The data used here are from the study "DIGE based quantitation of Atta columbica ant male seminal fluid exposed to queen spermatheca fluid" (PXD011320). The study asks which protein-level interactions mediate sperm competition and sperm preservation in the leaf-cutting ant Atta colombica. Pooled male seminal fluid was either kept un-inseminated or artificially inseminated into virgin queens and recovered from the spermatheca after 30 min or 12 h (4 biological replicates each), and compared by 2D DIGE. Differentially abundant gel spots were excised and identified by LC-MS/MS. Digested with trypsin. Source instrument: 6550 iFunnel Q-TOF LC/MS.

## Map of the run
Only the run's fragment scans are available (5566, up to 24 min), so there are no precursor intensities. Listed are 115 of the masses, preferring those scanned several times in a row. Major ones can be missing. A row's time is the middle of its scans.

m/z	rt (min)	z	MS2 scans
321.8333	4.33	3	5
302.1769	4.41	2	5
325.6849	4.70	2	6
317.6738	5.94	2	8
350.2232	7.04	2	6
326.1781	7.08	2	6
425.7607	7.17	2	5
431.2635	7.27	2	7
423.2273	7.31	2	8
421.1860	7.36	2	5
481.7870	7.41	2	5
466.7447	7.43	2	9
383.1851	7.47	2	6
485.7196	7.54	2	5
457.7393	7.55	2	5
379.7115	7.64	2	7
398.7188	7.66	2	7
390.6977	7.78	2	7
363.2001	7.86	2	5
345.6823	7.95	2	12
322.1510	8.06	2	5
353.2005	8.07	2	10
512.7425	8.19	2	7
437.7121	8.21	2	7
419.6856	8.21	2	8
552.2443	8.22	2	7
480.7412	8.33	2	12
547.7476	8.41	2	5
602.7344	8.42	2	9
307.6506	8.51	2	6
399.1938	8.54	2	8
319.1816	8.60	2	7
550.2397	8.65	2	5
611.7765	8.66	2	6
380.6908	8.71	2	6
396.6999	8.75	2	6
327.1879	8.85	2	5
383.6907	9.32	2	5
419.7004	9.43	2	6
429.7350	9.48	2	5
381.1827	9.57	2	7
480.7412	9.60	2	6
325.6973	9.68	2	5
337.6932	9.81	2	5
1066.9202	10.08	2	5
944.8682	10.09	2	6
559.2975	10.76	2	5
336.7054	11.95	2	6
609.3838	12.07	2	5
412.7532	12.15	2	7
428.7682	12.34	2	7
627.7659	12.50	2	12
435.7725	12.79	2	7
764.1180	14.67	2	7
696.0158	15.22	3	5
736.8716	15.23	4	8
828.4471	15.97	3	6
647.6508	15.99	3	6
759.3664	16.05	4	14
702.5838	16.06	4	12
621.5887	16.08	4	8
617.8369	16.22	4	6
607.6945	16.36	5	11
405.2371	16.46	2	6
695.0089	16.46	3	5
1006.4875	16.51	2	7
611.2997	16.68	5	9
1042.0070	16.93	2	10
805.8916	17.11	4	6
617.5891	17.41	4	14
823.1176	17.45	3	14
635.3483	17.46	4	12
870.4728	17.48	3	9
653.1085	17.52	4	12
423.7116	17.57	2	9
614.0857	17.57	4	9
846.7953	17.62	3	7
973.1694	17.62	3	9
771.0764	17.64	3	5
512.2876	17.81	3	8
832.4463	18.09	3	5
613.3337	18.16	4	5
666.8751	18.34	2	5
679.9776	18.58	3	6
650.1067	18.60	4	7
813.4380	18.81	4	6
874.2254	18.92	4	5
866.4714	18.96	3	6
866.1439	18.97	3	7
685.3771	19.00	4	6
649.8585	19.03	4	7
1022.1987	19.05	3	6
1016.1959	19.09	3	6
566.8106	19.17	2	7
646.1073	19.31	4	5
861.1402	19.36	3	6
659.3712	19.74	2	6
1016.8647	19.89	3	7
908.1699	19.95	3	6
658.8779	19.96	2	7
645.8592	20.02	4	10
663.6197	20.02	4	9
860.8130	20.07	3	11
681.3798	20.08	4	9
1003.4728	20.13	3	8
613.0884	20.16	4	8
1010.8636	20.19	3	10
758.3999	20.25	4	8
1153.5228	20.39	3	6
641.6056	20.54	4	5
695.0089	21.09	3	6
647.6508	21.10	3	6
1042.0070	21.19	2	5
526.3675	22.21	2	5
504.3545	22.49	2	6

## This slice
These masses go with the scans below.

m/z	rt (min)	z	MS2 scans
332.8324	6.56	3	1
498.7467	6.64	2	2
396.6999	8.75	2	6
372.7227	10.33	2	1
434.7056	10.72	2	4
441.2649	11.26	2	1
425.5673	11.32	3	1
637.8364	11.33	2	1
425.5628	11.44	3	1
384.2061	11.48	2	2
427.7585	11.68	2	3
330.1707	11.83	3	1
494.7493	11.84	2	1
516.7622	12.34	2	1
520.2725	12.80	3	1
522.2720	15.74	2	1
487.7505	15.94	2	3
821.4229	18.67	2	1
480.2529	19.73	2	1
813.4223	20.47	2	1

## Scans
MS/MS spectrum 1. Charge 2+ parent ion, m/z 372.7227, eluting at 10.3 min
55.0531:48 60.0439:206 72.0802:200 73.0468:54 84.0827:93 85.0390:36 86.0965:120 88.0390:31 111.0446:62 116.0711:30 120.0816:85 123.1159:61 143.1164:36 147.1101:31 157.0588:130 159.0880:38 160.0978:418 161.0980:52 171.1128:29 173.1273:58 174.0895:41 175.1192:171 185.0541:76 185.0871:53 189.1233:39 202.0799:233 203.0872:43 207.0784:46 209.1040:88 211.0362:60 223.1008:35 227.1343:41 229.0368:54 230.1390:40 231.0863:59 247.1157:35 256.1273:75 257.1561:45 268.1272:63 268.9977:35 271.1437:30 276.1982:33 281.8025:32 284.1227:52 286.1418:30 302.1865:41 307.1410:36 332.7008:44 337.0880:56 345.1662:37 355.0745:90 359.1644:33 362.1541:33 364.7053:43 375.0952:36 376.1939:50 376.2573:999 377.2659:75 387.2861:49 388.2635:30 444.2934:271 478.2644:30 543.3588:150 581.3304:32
Ion assignments: [(175.1192, "y1 +R"), (444.2934, "y4 +GLV"), (543.3588, "y5 +V"), (202.0799, "b2 +SN"), (257.1561, "y2-NH3"), (185.0541, "b2-NH3"), (284.1227, "b3-NH3"), (60.0439, "a1"), (174.0895, "a2"), (72.0802, "immonium V"), (86.0965, "immonium L/I")]
Leading candidate: SNVGLVR (confidence 90%)

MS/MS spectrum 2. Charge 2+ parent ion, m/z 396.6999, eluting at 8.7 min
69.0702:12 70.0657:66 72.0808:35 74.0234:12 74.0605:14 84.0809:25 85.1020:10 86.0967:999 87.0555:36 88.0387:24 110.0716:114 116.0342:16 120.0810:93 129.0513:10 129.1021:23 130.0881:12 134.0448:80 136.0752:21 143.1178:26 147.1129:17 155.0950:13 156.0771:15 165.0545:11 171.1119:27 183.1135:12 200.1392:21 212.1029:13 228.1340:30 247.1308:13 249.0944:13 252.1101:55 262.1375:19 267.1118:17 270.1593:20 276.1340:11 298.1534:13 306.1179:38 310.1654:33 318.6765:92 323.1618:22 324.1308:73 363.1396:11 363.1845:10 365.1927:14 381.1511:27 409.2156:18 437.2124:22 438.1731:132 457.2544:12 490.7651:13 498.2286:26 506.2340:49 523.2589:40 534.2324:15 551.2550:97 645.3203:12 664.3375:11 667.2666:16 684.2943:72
Ion assignments: [(147.1129, "y1 +K"), (262.1375, "y2 +D"), (363.1845, "y3 +T"), (645.3203, "y6 +PNA"), (323.1618, "y6++"), (129.1021, "y1-H2O"), (130.0881, "y1-NH3"), (70.0657, "immonium P"), (74.0605, "immonium T"), (84.0809, "immonium K-NH3"), (87.0555, "immonium N"), (88.0387, "immonium D"), (120.0810, "immonium F")]
Leading candidate: FPNATDK (confidence 55%)

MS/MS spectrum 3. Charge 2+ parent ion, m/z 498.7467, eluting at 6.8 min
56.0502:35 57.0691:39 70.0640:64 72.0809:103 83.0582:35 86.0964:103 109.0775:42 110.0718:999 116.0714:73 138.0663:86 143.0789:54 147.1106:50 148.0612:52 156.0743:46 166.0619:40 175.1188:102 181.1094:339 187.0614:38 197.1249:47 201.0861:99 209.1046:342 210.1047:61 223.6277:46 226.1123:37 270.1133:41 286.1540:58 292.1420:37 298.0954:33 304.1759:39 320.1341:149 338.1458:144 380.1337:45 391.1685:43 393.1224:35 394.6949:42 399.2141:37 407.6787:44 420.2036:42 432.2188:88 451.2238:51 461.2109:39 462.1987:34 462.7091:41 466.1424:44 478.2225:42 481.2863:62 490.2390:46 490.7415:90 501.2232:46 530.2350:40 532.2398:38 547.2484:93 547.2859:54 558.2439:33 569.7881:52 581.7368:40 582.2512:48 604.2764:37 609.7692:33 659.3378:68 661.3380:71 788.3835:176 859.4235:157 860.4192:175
Ion assignments: [(175.1188, "y1 +R"), (432.2188, "y4 +EAG"), (659.3378, "y6 +IN"), (788.3835, "y7 +E"), (394.6949, "y7++"), (859.4235, "y8 +A"), (209.1046, "b2 +HA"), (338.1458, "b3 +E"), (451.2238, "b4 +I"), (286.1540, "y3-NH3"), (320.1341, "b3-H2O"), (181.1094, "a2"), (490.2390, "precursor-NH3++"), (201.0861, "internal AE"), (86.0964, "immonium L/I"), (110.0718, "immonium H")]
Leading candidate: HAEINEAGR (confidence 99%)

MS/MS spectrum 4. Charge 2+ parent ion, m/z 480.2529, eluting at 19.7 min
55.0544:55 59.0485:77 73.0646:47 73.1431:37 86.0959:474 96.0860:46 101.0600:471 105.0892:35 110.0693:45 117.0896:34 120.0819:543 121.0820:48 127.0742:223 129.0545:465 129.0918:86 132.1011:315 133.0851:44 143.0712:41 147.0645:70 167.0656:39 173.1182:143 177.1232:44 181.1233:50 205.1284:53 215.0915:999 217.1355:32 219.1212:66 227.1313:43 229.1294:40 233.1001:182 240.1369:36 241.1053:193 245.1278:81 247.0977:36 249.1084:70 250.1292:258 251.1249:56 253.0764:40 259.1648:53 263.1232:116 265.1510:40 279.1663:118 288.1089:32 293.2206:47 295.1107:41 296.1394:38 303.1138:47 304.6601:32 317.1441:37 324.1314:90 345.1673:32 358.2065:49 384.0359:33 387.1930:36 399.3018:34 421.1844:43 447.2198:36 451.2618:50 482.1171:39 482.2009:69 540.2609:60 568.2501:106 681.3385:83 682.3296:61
Ion assignments: [(132.1011, "y1 +L"), (279.1663, "y2 +F"), (324.1314, "b3 +ADH"), (421.1844, "b4 +P"), (568.2501, "b5 +F"), (681.3385, "b6 +L"), (296.1394, "a3"), (540.2609, "a5"), (86.0959, "immonium L/I"), (110.0693, "immonium H"), (120.0819, "immonium F")]
Leading candidate: ADHPFLFL (confidence 45%)

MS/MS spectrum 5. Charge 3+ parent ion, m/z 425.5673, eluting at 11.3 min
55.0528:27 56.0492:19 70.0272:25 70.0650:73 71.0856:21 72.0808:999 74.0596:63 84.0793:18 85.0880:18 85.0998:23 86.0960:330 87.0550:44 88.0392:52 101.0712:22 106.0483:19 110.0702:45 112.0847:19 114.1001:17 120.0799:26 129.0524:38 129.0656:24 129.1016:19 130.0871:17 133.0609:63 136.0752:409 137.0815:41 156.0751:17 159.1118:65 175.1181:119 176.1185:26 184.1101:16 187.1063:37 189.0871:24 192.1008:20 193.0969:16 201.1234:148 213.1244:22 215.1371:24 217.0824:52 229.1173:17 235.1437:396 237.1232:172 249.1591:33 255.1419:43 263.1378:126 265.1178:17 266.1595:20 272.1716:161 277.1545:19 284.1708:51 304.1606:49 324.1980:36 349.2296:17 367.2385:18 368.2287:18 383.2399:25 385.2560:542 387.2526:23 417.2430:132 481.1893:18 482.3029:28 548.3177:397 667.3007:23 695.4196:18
Ion assignments: [(74.0596, "y1++ +K"), (284.1708, "y2 +H"), (383.2399, "y3 +V"), (482.3029, "y4 +V"), (695.4196, "y6 +NV"), (265.1178, "b2 +TY"), (481.1893, "b4 +TD"), (129.1016, "y1-H2O"), (130.0871, "y1-NH3"), (266.1595, "y2-H2O"), (237.1232, "a2"), (72.0808, "immonium V"), (84.0793, "immonium K-NH3"), (87.0550, "immonium N"), (88.0392, "immonium D"), (110.0702, "immonium H"), (136.0752, "immonium Y")]
Leading candidate: TYTDVNVVVHK (confidence 50%)

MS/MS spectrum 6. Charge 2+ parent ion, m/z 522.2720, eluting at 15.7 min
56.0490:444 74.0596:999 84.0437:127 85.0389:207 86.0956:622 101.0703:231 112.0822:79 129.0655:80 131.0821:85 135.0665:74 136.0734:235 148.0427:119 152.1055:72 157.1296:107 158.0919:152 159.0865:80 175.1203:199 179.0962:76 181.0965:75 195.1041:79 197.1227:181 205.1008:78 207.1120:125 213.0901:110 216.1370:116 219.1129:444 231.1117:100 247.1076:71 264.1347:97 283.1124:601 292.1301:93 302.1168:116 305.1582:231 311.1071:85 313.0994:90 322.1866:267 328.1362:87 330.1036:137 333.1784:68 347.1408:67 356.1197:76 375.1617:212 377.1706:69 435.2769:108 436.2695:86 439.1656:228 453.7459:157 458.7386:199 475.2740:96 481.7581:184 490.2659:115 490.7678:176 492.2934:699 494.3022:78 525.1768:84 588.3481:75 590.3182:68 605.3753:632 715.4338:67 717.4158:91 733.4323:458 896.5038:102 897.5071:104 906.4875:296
Ion assignments: [(175.1203, "y1 +R"), (322.1866, "y2 +F"), (435.2769, "y3 +L"), (492.2934, "y4 +G"), (605.3753, "y5 +I"), (733.4323, "y6 +Q"), (896.5038, "y7 +Y"), (311.1071, "b2 +M[+15.9949]Y"), (439.1656, "b3 +Q"), (158.0919, "y1-NH3"), (305.1582, "y2-NH3"), (475.2740, "y4-NH3"), (588.3481, "y5-NH3"), (247.1076, "b2-CH4SO"), (283.1124, "a2"), (264.1347, "internal YQ-CO"), (292.1301, "internal YQ"), (84.0437, "immonium Q-NH3"), (86.0956, "immonium L/I"), (101.0703, "immonium Q"), (136.0734, "immonium Y"), (897.5071, "y7 isotope")]
Leading candidate: M[+15.9949]YQIGLFR (confidence 99%)

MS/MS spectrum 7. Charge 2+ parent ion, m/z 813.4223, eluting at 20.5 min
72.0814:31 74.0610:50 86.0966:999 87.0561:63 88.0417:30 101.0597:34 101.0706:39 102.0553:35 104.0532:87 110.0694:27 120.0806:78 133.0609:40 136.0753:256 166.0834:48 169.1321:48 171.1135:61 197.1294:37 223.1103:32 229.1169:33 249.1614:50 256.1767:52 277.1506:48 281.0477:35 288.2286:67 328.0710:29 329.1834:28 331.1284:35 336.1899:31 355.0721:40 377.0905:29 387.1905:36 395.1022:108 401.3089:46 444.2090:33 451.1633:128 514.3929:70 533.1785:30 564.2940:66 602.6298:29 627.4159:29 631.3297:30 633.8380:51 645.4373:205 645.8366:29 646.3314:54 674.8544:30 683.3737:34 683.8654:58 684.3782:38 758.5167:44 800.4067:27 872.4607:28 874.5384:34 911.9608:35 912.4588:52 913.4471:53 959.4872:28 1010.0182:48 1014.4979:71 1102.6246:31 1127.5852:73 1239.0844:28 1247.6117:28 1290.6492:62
Ion assignments: [(166.0834, "y1 +F"), (223.1103, "y2 +G"), (336.1899, "y3 +L"), (256.1767, "b2 +RV"), (684.3782, "b6"), (1014.4979, "b9 +DSQ"), (1127.5852, "b10 +L"), (564.2940, "b10++"), (1290.6492, "b11 +Y"), (645.8366, "b11++"), (169.1321, "internal VP-CO"), (171.1135, "internal LG"), (197.1294, "internal VP"), (329.1834, "internal SQL"), (444.2090, "internal DSQL"), (72.0814, "immonium V"), (86.0966, "immonium L/I"), (101.0706, "immonium Q"), (104.0532, "immonium M"), (120.0806, "immonium F"), (136.0753, "immonium Y")]
Leading candidate: RVPSLMDSQLYLGF (confidence 70%)

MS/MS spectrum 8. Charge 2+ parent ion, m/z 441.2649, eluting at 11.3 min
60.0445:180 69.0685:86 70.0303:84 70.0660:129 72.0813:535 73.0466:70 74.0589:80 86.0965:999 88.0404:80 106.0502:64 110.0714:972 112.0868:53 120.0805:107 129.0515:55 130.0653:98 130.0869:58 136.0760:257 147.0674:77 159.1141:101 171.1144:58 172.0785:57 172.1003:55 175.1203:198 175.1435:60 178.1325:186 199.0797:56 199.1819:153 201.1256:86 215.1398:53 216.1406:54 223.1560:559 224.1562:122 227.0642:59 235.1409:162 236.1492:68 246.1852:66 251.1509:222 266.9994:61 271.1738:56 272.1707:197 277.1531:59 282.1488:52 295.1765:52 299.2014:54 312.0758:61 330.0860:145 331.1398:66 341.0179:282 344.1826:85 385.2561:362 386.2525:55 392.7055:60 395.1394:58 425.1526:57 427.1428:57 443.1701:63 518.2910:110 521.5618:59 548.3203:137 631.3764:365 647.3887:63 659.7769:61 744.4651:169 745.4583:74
Ion assignments: [(175.1203, "y1 +R"), (518.2910, "y4 +ETI"), (631.3764, "y5 +L"), (744.4651, "y6 +I"), (251.1509, "b2 +HI"), (271.1738, "y2-NH3"), (223.1560, "a2"), (344.1826, "internal LET"), (74.0589, "immonium T"), (86.0965, "immonium L/I"), (110.0714, "immonium H"), (112.0868, "immonium R-NH3")]
Leading candidate: HILETIR (confidence 95%)

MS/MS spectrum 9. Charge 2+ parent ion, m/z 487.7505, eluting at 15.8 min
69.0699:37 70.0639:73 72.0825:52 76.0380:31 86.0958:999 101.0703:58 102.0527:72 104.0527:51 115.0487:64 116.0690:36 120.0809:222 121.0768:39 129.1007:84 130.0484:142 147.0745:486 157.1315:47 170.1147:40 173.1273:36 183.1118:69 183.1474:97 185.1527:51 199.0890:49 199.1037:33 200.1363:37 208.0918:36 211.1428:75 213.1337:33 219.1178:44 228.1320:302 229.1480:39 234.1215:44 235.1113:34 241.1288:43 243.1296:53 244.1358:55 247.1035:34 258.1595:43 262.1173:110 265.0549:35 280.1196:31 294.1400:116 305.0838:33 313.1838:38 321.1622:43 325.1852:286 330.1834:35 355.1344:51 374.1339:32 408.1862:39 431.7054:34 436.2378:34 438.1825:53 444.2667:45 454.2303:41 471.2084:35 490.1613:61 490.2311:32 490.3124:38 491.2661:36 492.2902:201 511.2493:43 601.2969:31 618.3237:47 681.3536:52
Ion assignments: [(147.0745, "y1 +Q"), (294.1400, "y2 +F"), (408.1862, "y3 +N"), (618.3237, "y5 +PI"), (115.0487, "b2 +GG"), (228.1320, "b3 +L"), (454.2303, "b5 +EP"), (681.3536, "b7 +IN"), (130.0484, "y1-NH3"), (601.2969, "y5-NH3"), (200.1363, "a3"), (183.1474, "internal PI-CO"), (211.1428, "internal PI"), (234.1215, "internal NF-CO"), (262.1173, "internal NF"), (325.1852, "internal PIN"), (70.0639, "immonium P"), (86.0958, "immonium L/I"), (101.0703, "immonium Q"), (102.0527, "immonium E"), (120.0809, "immonium F")]
Leading candidate: GGLEPINFQ (confidence 99%)

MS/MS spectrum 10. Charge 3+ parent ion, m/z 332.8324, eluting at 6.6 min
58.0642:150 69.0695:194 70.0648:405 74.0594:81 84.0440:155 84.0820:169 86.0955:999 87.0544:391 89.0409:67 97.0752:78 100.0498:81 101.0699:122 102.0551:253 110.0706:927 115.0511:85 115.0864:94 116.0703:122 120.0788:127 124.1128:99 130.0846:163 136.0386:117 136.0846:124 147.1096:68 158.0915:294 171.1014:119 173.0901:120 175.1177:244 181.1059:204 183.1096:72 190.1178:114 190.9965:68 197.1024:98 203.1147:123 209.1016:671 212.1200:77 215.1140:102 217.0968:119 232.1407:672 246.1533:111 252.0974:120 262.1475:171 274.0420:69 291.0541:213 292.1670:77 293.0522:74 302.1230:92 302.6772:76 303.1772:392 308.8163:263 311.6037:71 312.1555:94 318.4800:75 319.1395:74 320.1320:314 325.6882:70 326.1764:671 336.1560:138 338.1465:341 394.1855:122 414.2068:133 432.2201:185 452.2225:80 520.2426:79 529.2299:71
The same neutral mass as scan 3, at another charge and at about the same time. The peaks in common include that scan's b2, b3, y1 and y4.
Ion assignments: [(175.1177, "y1 +R"), (232.1407, "y2 +G"), (303.1772, "y3 +A"), (432.2201, "y4 +E"), (209.1016, "b2 +HA"), (338.1465, "b3 +E"), (158.0915, "y1-NH3"), (215.1140, "y2-NH3"), (414.2068, "y4-H2O"), (529.2299, "y5-NH3"), (320.1320, "b3-H2O"), (181.1059, "a2"), (84.0440, "immonium E-H2O"), (86.0955, "immonium L/I"), (87.0544, "immonium N"), (102.0551, "immonium E"), (110.0706, "immonium H")]
Leading candidate: HAEINEAGR (confidence 99%)

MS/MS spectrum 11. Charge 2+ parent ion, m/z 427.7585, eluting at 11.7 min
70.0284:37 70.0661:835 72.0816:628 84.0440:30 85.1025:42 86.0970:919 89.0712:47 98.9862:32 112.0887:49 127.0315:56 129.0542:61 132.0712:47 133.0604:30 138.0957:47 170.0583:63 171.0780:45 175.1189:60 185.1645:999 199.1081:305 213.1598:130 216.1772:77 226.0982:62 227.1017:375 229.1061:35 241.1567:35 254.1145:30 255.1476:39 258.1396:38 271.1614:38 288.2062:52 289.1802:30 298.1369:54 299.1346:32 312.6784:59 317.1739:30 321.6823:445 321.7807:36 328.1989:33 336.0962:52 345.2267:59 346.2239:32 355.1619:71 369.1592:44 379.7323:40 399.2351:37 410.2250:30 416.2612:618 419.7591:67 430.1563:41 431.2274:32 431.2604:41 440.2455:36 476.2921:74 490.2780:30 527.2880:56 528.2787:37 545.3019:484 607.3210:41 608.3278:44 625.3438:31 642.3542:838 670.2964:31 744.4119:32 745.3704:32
Ion assignments: [(175.1189, "y1 +R"), (288.2062, "y2 +L"), (345.2267, "y3 +G"), (416.2612, "y4 +A"), (545.3019, "y5 +E"), (642.3542, "y6 +P"), (321.6823, "y6++"), (213.1598, "b2 +VI"), (328.1989, "y3-NH3"), (399.2351, "y4-NH3"), (527.2880, "y5-H2O"), (528.2787, "y5-NH3"), (312.6784, "y6-H2O++"), (185.1645, "a2"), (199.1081, "internal PE-CO"), (227.1017, "internal PE"), (298.1369, "internal PEA"), (355.1619, "internal PEAG"), (70.0661, "immonium P"), (72.0816, "immonium V"), (84.0440, "immonium E-H2O"), (86.0970, "immonium L/I")]
Leading candidate: VIPEAGLR (confidence 99%)

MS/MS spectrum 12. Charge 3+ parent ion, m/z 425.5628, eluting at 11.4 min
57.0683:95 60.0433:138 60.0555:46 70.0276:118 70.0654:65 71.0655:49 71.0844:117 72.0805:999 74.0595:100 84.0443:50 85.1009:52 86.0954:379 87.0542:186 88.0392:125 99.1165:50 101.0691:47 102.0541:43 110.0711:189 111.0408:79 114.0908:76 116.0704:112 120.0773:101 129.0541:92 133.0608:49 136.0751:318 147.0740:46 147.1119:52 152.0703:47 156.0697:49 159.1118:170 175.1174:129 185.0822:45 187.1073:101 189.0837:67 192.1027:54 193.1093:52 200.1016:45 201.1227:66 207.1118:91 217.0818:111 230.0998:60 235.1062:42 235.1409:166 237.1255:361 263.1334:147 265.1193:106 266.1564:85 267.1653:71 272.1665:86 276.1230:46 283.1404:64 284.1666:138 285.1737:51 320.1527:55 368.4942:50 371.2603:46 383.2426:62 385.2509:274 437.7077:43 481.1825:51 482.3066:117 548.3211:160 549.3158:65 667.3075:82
Ion assignments: [(147.1119, "y1 +K"), (74.0595, "y1++"), (284.1666, "y2 +H"), (383.2426, "y3 +V"), (482.3066, "y4 +V"), (265.1193, "b2 +TY"), (237.1255, "a2"), (72.0805, "immonium V"), (87.0542, "immonium N"), (88.0392, "immonium D"), (110.0711, "immonium H"), (136.0751, "immonium Y")]
Leading candidate: TYTDVNVVVHK (confidence 30%)

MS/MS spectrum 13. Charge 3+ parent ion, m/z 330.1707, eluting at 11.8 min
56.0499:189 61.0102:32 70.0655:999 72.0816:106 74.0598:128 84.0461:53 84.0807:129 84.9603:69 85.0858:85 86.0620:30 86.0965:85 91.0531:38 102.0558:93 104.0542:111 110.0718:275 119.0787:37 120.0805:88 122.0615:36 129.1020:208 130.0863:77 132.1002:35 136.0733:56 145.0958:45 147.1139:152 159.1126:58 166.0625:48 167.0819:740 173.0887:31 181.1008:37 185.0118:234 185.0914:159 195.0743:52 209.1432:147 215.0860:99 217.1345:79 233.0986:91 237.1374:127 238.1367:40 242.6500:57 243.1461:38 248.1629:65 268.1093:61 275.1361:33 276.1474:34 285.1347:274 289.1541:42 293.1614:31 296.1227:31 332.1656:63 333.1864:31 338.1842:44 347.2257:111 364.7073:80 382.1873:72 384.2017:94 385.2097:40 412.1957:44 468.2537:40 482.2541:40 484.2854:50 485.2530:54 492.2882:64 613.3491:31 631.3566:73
Ion assignments: [(147.1139, "y1 +K"), (74.0598, "y1++"), (248.1629, "y2 +T"), (347.2257, "y3 +V"), (484.2854, "y4 +H"), (242.6500, "y4++"), (631.3566, "y5 +F"), (364.7073, "y6++ +P"), (129.1020, "y1-H2O"), (130.0863, "y1-NH3"), (613.3491, "y5-H2O"), (102.0558, "a1"), (233.0986, "a2"), (338.1842, "internal HVT"), (382.1873, "internal PFH"), (384.2017, "internal FHV"), (485.2530, "internal FHVT"), (70.0655, "immonium P"), (72.0816, "immonium V"), (84.0807, "immonium K-NH3"), (104.0542, "immonium M"), (110.0718, "immonium H"), (120.0805, "immonium F")]
Leading candidate: EMPFHVTK (confidence 90%)

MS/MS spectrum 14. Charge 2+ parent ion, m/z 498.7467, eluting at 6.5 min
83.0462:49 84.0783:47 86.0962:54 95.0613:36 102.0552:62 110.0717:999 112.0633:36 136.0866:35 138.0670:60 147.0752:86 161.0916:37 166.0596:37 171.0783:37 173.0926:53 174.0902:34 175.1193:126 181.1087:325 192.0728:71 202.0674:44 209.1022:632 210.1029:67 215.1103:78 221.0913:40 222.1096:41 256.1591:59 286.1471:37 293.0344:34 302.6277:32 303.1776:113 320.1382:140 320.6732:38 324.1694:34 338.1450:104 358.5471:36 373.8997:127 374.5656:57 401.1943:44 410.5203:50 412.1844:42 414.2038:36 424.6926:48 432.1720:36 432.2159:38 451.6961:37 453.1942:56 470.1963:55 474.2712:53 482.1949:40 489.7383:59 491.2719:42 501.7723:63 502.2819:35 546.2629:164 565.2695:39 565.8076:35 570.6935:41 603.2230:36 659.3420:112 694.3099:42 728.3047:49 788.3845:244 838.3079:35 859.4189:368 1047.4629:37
Same precursor as scan 3 and at about the same time. Recurring here: scan 3's b2, b3, y1, y4, y6, y7 and y8.
Ion assignments: [(175.1193, "y1 +R"), (303.1776, "y3 +AG"), (432.2159, "y4 +E"), (546.2629, "y5 +N"), (659.3420, "y6 +I"), (788.3845, "y7 +E"), (859.4189, "y8 +A"), (209.1022, "b2 +HA"), (338.1450, "b3 +E"), (565.2695, "b5 +IN"), (694.3099, "b6 +E"), (215.1103, "y2-NH3"), (286.1471, "y3-NH3"), (414.2038, "y4-H2O"), (320.1382, "b3-H2O"), (181.1087, "a2"), (489.7383, "precursor-H2O++"), (86.0962, "immonium L/I"), (102.0552, "immonium E"), (110.0717, "immonium H"), (210.1029, "b2 isotope")]
Leading candidate: HAEINEAGR (confidence 99%)

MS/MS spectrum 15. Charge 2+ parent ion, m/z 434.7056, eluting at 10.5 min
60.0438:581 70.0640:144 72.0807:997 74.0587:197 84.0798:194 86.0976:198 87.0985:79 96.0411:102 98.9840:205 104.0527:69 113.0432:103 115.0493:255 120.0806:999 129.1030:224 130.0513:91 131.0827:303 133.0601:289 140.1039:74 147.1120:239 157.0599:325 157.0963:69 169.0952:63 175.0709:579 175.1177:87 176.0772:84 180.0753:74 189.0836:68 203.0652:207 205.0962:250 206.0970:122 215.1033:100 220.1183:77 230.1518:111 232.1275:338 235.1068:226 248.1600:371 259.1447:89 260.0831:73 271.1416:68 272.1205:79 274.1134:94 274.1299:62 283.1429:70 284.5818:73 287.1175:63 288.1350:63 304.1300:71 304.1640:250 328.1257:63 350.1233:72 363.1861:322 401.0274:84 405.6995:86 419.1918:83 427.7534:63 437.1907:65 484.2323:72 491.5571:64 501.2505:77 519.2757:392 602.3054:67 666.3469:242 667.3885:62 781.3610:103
Ion assignments: [(147.1120, "y1 +K"), (248.1600, "y2 +T"), (363.1861, "y3 +D"), (519.2757, "y5 +GV"), (666.3469, "y6 +F"), (781.3610, "y7 +D"), (203.0652, "b2 +SD"), (129.1030, "y1-H2O"), (230.1518, "y2-H2O"), (60.0438, "a1"), (175.0709, "a2"), (157.0963, "internal GV"), (205.0962, "internal FG"), (215.1033, "internal VD"), (304.1640, "internal FGV"), (419.1918, "internal DFGV"), (72.0807, "immonium V"), (74.0587, "immonium T"), (84.0798, "immonium K-NH3"), (120.0806, "immonium F")]
Leading candidate: SDFGVDTK (confidence 99%)

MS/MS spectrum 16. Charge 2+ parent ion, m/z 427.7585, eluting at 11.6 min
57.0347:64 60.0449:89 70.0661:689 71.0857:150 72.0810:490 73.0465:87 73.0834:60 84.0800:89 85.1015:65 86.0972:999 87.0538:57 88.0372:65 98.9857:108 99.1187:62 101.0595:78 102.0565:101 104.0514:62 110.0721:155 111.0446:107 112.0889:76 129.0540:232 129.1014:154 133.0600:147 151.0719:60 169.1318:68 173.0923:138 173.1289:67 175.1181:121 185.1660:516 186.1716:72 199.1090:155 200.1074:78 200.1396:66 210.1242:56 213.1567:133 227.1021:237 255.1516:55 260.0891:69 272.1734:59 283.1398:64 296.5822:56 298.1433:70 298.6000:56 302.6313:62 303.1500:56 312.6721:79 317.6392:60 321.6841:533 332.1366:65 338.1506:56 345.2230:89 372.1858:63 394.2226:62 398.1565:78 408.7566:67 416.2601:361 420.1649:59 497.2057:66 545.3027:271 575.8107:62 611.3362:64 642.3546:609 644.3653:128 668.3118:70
The same precursor as scan 11 and at about the same time. The peaks in common include scan 11's b2, y1, y3, y4, y5, y6 and y6++.
Ion assignments: [(175.1181, "y1 +R"), (345.2230, "y3 +GL"), (416.2601, "y4 +A"), (545.3027, "y5 +E"), (642.3546, "y6 +P"), (321.6841, "y6++"), (213.1567, "b2 +VI"), (312.6721, "y6-H2O++"), (185.1660, "a2"), (199.1090, "internal PE-CO"), (227.1021, "internal PE"), (70.0661, "immonium P"), (72.0810, "immonium V"), (86.0972, "immonium L/I"), (73.0834, "immonium V isotope"), (186.1716, "a2 isotope")]
Leading candidate: VIPEAGLR (confidence 98%)

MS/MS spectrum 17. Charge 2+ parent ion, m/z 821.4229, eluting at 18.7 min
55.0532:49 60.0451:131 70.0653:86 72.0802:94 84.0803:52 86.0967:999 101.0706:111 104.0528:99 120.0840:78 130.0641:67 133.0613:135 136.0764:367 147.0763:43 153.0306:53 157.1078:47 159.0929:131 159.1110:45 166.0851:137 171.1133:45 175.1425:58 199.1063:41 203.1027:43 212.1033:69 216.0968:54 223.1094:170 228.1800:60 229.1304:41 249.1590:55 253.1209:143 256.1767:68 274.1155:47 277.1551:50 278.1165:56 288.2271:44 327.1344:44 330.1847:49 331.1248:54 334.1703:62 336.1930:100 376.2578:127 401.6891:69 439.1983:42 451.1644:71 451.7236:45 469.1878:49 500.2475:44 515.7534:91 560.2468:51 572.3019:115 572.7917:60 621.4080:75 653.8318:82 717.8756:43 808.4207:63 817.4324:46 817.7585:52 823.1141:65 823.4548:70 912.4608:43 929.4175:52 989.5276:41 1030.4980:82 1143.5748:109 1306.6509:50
Ion assignments: [(166.0851, "y1 +F"), (223.1094, "y2 +G"), (336.1930, "y3 +L"), (256.1767, "b2 +RV"), (451.7236, "b8++"), (1030.4980, "b9 +Q"), (515.7534, "b9++"), (1143.5748, "b10 +L"), (572.3019, "b10++"), (1306.6509, "b11 +Y"), (653.8318, "b11++"), (228.1800, "a2"), (171.1133, "internal LG"), (216.0968, "internal SQ"), (249.1590, "internal LY-CO"), (277.1551, "internal LY"), (331.1248, "internal DSQ"), (60.0451, "immonium S"), (70.0653, "immonium P"), (72.0802, "immonium V"), (86.0967, "immonium L/I"), (101.0706, "immonium Q"), (104.0528, "immonium M"), (136.0764, "immonium Y")]
Leading candidate: RVPSLM[+15.9949]DSQLYLGF (confidence 98%)

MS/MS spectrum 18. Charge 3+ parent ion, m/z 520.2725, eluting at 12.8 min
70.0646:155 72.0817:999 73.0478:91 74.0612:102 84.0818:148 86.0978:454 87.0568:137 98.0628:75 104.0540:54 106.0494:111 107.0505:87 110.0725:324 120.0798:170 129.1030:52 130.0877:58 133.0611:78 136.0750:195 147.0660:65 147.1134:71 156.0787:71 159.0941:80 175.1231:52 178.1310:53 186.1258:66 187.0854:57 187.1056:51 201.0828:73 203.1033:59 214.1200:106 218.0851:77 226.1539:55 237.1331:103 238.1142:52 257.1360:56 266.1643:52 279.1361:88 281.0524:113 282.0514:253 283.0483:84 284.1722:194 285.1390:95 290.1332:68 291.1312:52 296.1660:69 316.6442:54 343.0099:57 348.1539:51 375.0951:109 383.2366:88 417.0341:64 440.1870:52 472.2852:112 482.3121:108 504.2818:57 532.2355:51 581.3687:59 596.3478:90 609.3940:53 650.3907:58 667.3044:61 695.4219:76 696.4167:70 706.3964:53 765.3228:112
Ion assignments: [(147.1134, "y1 +K"), (74.0612, "y1++"), (284.1722, "y2 +H"), (383.2366, "y3 +V"), (482.3121, "y4 +V"), (581.3687, "y5 +V"), (695.4219, "y6 +N"), (285.1390, "b2 +HF"), (765.3228, "b6"), (129.1030, "y1-H2O"), (130.0877, "y1-NH3"), (266.1643, "y2-H2O"), (316.6442, "b5-H2O++"), (257.1360, "a2"), (72.0817, "immonium V"), (84.0818, "immonium K-NH3"), (87.0568, "immonium N"), (110.0725, "immonium H"), (120.0798, "immonium F"), (136.0750, "immonium Y")]
Leading candidate: HFTYTDVNVVVHK (confidence 99%)

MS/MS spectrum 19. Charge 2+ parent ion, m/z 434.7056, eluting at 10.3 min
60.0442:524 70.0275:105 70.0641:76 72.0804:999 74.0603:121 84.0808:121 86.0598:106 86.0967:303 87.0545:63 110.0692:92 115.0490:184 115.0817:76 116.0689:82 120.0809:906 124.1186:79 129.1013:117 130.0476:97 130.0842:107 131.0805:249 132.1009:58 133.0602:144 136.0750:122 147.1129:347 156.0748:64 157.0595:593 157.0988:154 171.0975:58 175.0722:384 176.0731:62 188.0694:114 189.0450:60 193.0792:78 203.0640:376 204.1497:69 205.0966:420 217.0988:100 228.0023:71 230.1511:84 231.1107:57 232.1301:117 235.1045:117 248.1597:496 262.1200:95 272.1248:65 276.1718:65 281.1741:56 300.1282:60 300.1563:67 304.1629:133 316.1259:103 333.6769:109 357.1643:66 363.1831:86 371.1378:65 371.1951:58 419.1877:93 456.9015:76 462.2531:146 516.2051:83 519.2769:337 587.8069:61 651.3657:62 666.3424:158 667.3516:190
Same precursor as scan 15 and at about the same time. Shared peaks include scan 15's b2, y1, y2, y3, y5 and y6.
Ion assignments: [(147.1129, "y1 +K"), (248.1597, "y2 +T"), (363.1831, "y3 +D"), (462.2531, "y4 +V"), (519.2769, "y5 +G"), (666.3424, "y6 +F"), (333.6769, "y6++"), (203.0640, "b2 +SD"), (129.1013, "y1-H2O"), (130.0842, "y1-NH3"), (230.1511, "y2-H2O"), (60.0442, "a1"), (175.0722, "a2"), (205.0966, "internal FG"), (272.1248, "internal GVD"), (304.1629, "internal FGV"), (419.1877, "internal DFGV"), (72.0804, "immonium V"), (74.0603, "immonium T"), (84.0808, "immonium K-NH3"), (120.0809, "immonium F")]
Leading candidate: SDFGVDTK (confidence 99%)

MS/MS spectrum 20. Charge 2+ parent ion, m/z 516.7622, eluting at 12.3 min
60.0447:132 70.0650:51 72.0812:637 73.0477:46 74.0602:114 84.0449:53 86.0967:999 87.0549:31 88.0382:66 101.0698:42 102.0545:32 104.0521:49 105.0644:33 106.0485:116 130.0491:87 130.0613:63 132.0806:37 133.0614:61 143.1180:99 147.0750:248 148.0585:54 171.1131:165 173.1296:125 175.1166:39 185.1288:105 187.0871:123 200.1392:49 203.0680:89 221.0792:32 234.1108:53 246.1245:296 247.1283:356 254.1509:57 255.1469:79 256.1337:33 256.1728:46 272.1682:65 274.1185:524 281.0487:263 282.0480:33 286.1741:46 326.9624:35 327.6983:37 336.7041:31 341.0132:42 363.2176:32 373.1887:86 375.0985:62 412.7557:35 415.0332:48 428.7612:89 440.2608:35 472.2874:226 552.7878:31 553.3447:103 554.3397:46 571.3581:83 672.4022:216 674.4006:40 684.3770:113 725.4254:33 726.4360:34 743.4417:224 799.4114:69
Ion assignments: [(147.0750, "y1 +Q"), (234.1108, "y2 +S"), (256.1728, "b2 +RV"), (440.2608, "b4 +PS"), (553.3447, "b5 +L"), (684.3770, "b6 +M"), (799.4114, "b7 +D"), (130.0491, "y1-NH3"), (60.0447, "immonium S"), (70.0650, "immonium P"), (72.0812, "immonium V"), (84.0449, "immonium Q-NH3"), (86.0967, "immonium L/I"), (88.0382, "immonium D"), (101.0698, "immonium Q"), (104.0521, "immonium M")]
Leading candidate: RVPSLMDSQ (confidence 70%)

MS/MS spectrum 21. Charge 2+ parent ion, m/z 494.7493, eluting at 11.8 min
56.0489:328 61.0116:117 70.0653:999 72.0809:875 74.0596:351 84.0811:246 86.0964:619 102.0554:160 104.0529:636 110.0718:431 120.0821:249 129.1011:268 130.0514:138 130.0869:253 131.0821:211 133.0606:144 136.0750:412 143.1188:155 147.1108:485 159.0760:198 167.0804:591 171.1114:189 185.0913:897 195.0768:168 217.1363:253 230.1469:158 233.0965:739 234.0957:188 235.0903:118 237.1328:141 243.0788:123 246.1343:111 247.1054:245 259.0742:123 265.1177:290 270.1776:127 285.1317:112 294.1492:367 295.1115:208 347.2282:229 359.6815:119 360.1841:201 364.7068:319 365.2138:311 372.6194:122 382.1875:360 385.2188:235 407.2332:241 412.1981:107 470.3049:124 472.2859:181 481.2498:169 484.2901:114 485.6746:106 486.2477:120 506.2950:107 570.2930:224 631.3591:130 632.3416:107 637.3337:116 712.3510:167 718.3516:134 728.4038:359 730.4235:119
The same neutral mass as scan 13, in a different charge state and at about the same time. Recurring here: scan 13's y1, y3, y4, y5 and y6++.
Ion assignments: [(147.1108, "y1 +K"), (347.2282, "y3 +VT"), (484.2901, "y4 +H"), (631.3591, "y5 +F"), (728.4038, "y6 +P"), (364.7068, "y6++"), (129.1011, "y1-H2O"), (130.0869, "y1-NH3"), (230.1469, "y2-H2O"), (243.0788, "b2-H2O"), (102.0554, "a1"), (233.0965, "a2"), (382.1875, "internal PFH"), (70.0653, "immonium P"), (72.0809, "immonium V"), (74.0596, "immonium T"), (84.0811, "immonium K-NH3"), (104.0529, "immonium M"), (110.0718, "immonium H"), (120.0821, "immonium F")]
Leading candidate: EMPFHVTK (confidence 98%)

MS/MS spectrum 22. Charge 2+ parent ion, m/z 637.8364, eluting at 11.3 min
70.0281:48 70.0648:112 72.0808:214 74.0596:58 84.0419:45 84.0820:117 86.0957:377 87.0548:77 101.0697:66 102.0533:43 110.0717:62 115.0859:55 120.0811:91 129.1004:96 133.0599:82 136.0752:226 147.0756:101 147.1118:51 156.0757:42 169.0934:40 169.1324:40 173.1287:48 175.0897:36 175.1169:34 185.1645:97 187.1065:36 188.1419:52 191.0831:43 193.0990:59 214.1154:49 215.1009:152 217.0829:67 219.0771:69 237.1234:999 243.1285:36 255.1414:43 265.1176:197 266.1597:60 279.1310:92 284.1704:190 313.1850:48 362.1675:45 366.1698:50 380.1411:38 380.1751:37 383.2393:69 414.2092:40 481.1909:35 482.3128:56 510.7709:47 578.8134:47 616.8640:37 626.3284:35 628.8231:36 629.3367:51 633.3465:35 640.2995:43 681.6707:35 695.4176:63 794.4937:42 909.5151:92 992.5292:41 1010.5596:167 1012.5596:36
Compared with scan 18, the neutral mass is about 284.14 Da lighter. Shared peaks include that scan's y1, y2, y3, y4 and y6. Shifted by that mass: that scan's b6 to 481.1909 (b4 here).
Ion assignments: [(147.1118, "y1 +K"), (284.1704, "y2 +H"), (383.2393, "y3 +V"), (482.3128, "y4 +V"), (695.4176, "y6 +NV"), (794.4937, "y7 +V"), (909.5151, "y8 +D"), (1010.5596, "y9 +T"), (265.1176, "b2 +TY"), (366.1698, "b3 +T"), (481.1909, "b4 +D"), (129.1004, "y1-H2O"), (266.1597, "y2-H2O"), (74.0596, "a1"), (237.1234, "a2"), (187.1065, "internal DV-CO"), (215.1009, "internal DV"), (217.0829, "internal TD"), (313.1850, "internal VNV"), (380.1411, "internal YTD"), (72.0808, "immonium V"), (84.0820, "immonium K-NH3"), (87.0548, "immonium N"), (110.0717, "immonium H"), (136.0752, "immonium Y")]
Leading candidate: TYTDVNVVVHK (confidence 90%)

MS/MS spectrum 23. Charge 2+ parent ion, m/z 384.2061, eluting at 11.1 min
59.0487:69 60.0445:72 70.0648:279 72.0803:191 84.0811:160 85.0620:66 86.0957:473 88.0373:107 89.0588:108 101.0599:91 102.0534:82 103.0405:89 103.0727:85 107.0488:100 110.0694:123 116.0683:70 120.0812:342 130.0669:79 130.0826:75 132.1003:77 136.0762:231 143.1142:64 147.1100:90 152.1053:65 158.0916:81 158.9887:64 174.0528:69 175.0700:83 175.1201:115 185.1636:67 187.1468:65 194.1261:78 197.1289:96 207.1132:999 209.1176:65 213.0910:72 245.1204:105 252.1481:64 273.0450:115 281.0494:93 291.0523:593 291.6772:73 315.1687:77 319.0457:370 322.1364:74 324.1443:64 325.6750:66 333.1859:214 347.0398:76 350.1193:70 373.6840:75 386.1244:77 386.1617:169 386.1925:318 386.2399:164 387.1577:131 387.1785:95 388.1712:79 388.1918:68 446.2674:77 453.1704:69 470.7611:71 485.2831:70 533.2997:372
Ion assignments: [(175.1201, "y1 +R"), (333.1859, "y3 +AS"), (446.2674, "y4 +L"), (533.2997, "y5 +S"), (322.1364, "b3 +SFS"), (158.0916, "y1-NH3"), (245.1204, "y2-NH3"), (60.0445, "a1"), (207.1132, "a2"), (86.0957, "immonium L/I"), (120.0812, "immonium F")]
Leading candidate: SFSLASR (confidence 35%)

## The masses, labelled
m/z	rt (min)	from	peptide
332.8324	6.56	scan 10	HAEINEAGR
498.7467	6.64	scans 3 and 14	HAEINEAGR
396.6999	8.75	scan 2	FPNATDK (uncertain)
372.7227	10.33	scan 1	SNVGLVR
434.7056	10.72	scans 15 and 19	SDFGVDTK
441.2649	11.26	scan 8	HILETIR
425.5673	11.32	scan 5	TYTDVNVVVHK (uncertain)
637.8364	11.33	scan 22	TYTDVNVVVHK
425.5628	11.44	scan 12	TYTDVNVVVHK (only a guess)
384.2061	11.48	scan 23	SFSLASR (only a guess)
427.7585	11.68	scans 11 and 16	VIPEAGLR
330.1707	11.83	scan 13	EMPFHVTK
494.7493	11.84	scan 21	EMPFHVTK
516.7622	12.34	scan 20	RVPSLMDSQ (uncertain)
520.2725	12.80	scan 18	HFTYTDVNVVVHK
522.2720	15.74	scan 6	M[+15.9949]YQIGLFR
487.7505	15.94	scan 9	GGLEPINFQ
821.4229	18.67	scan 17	RVPSLM[+15.9949]DSQLYLGF
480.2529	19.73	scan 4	ADHPFLFL (only a guess)
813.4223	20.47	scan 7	RVPSLMDSQLYLGF (uncertain)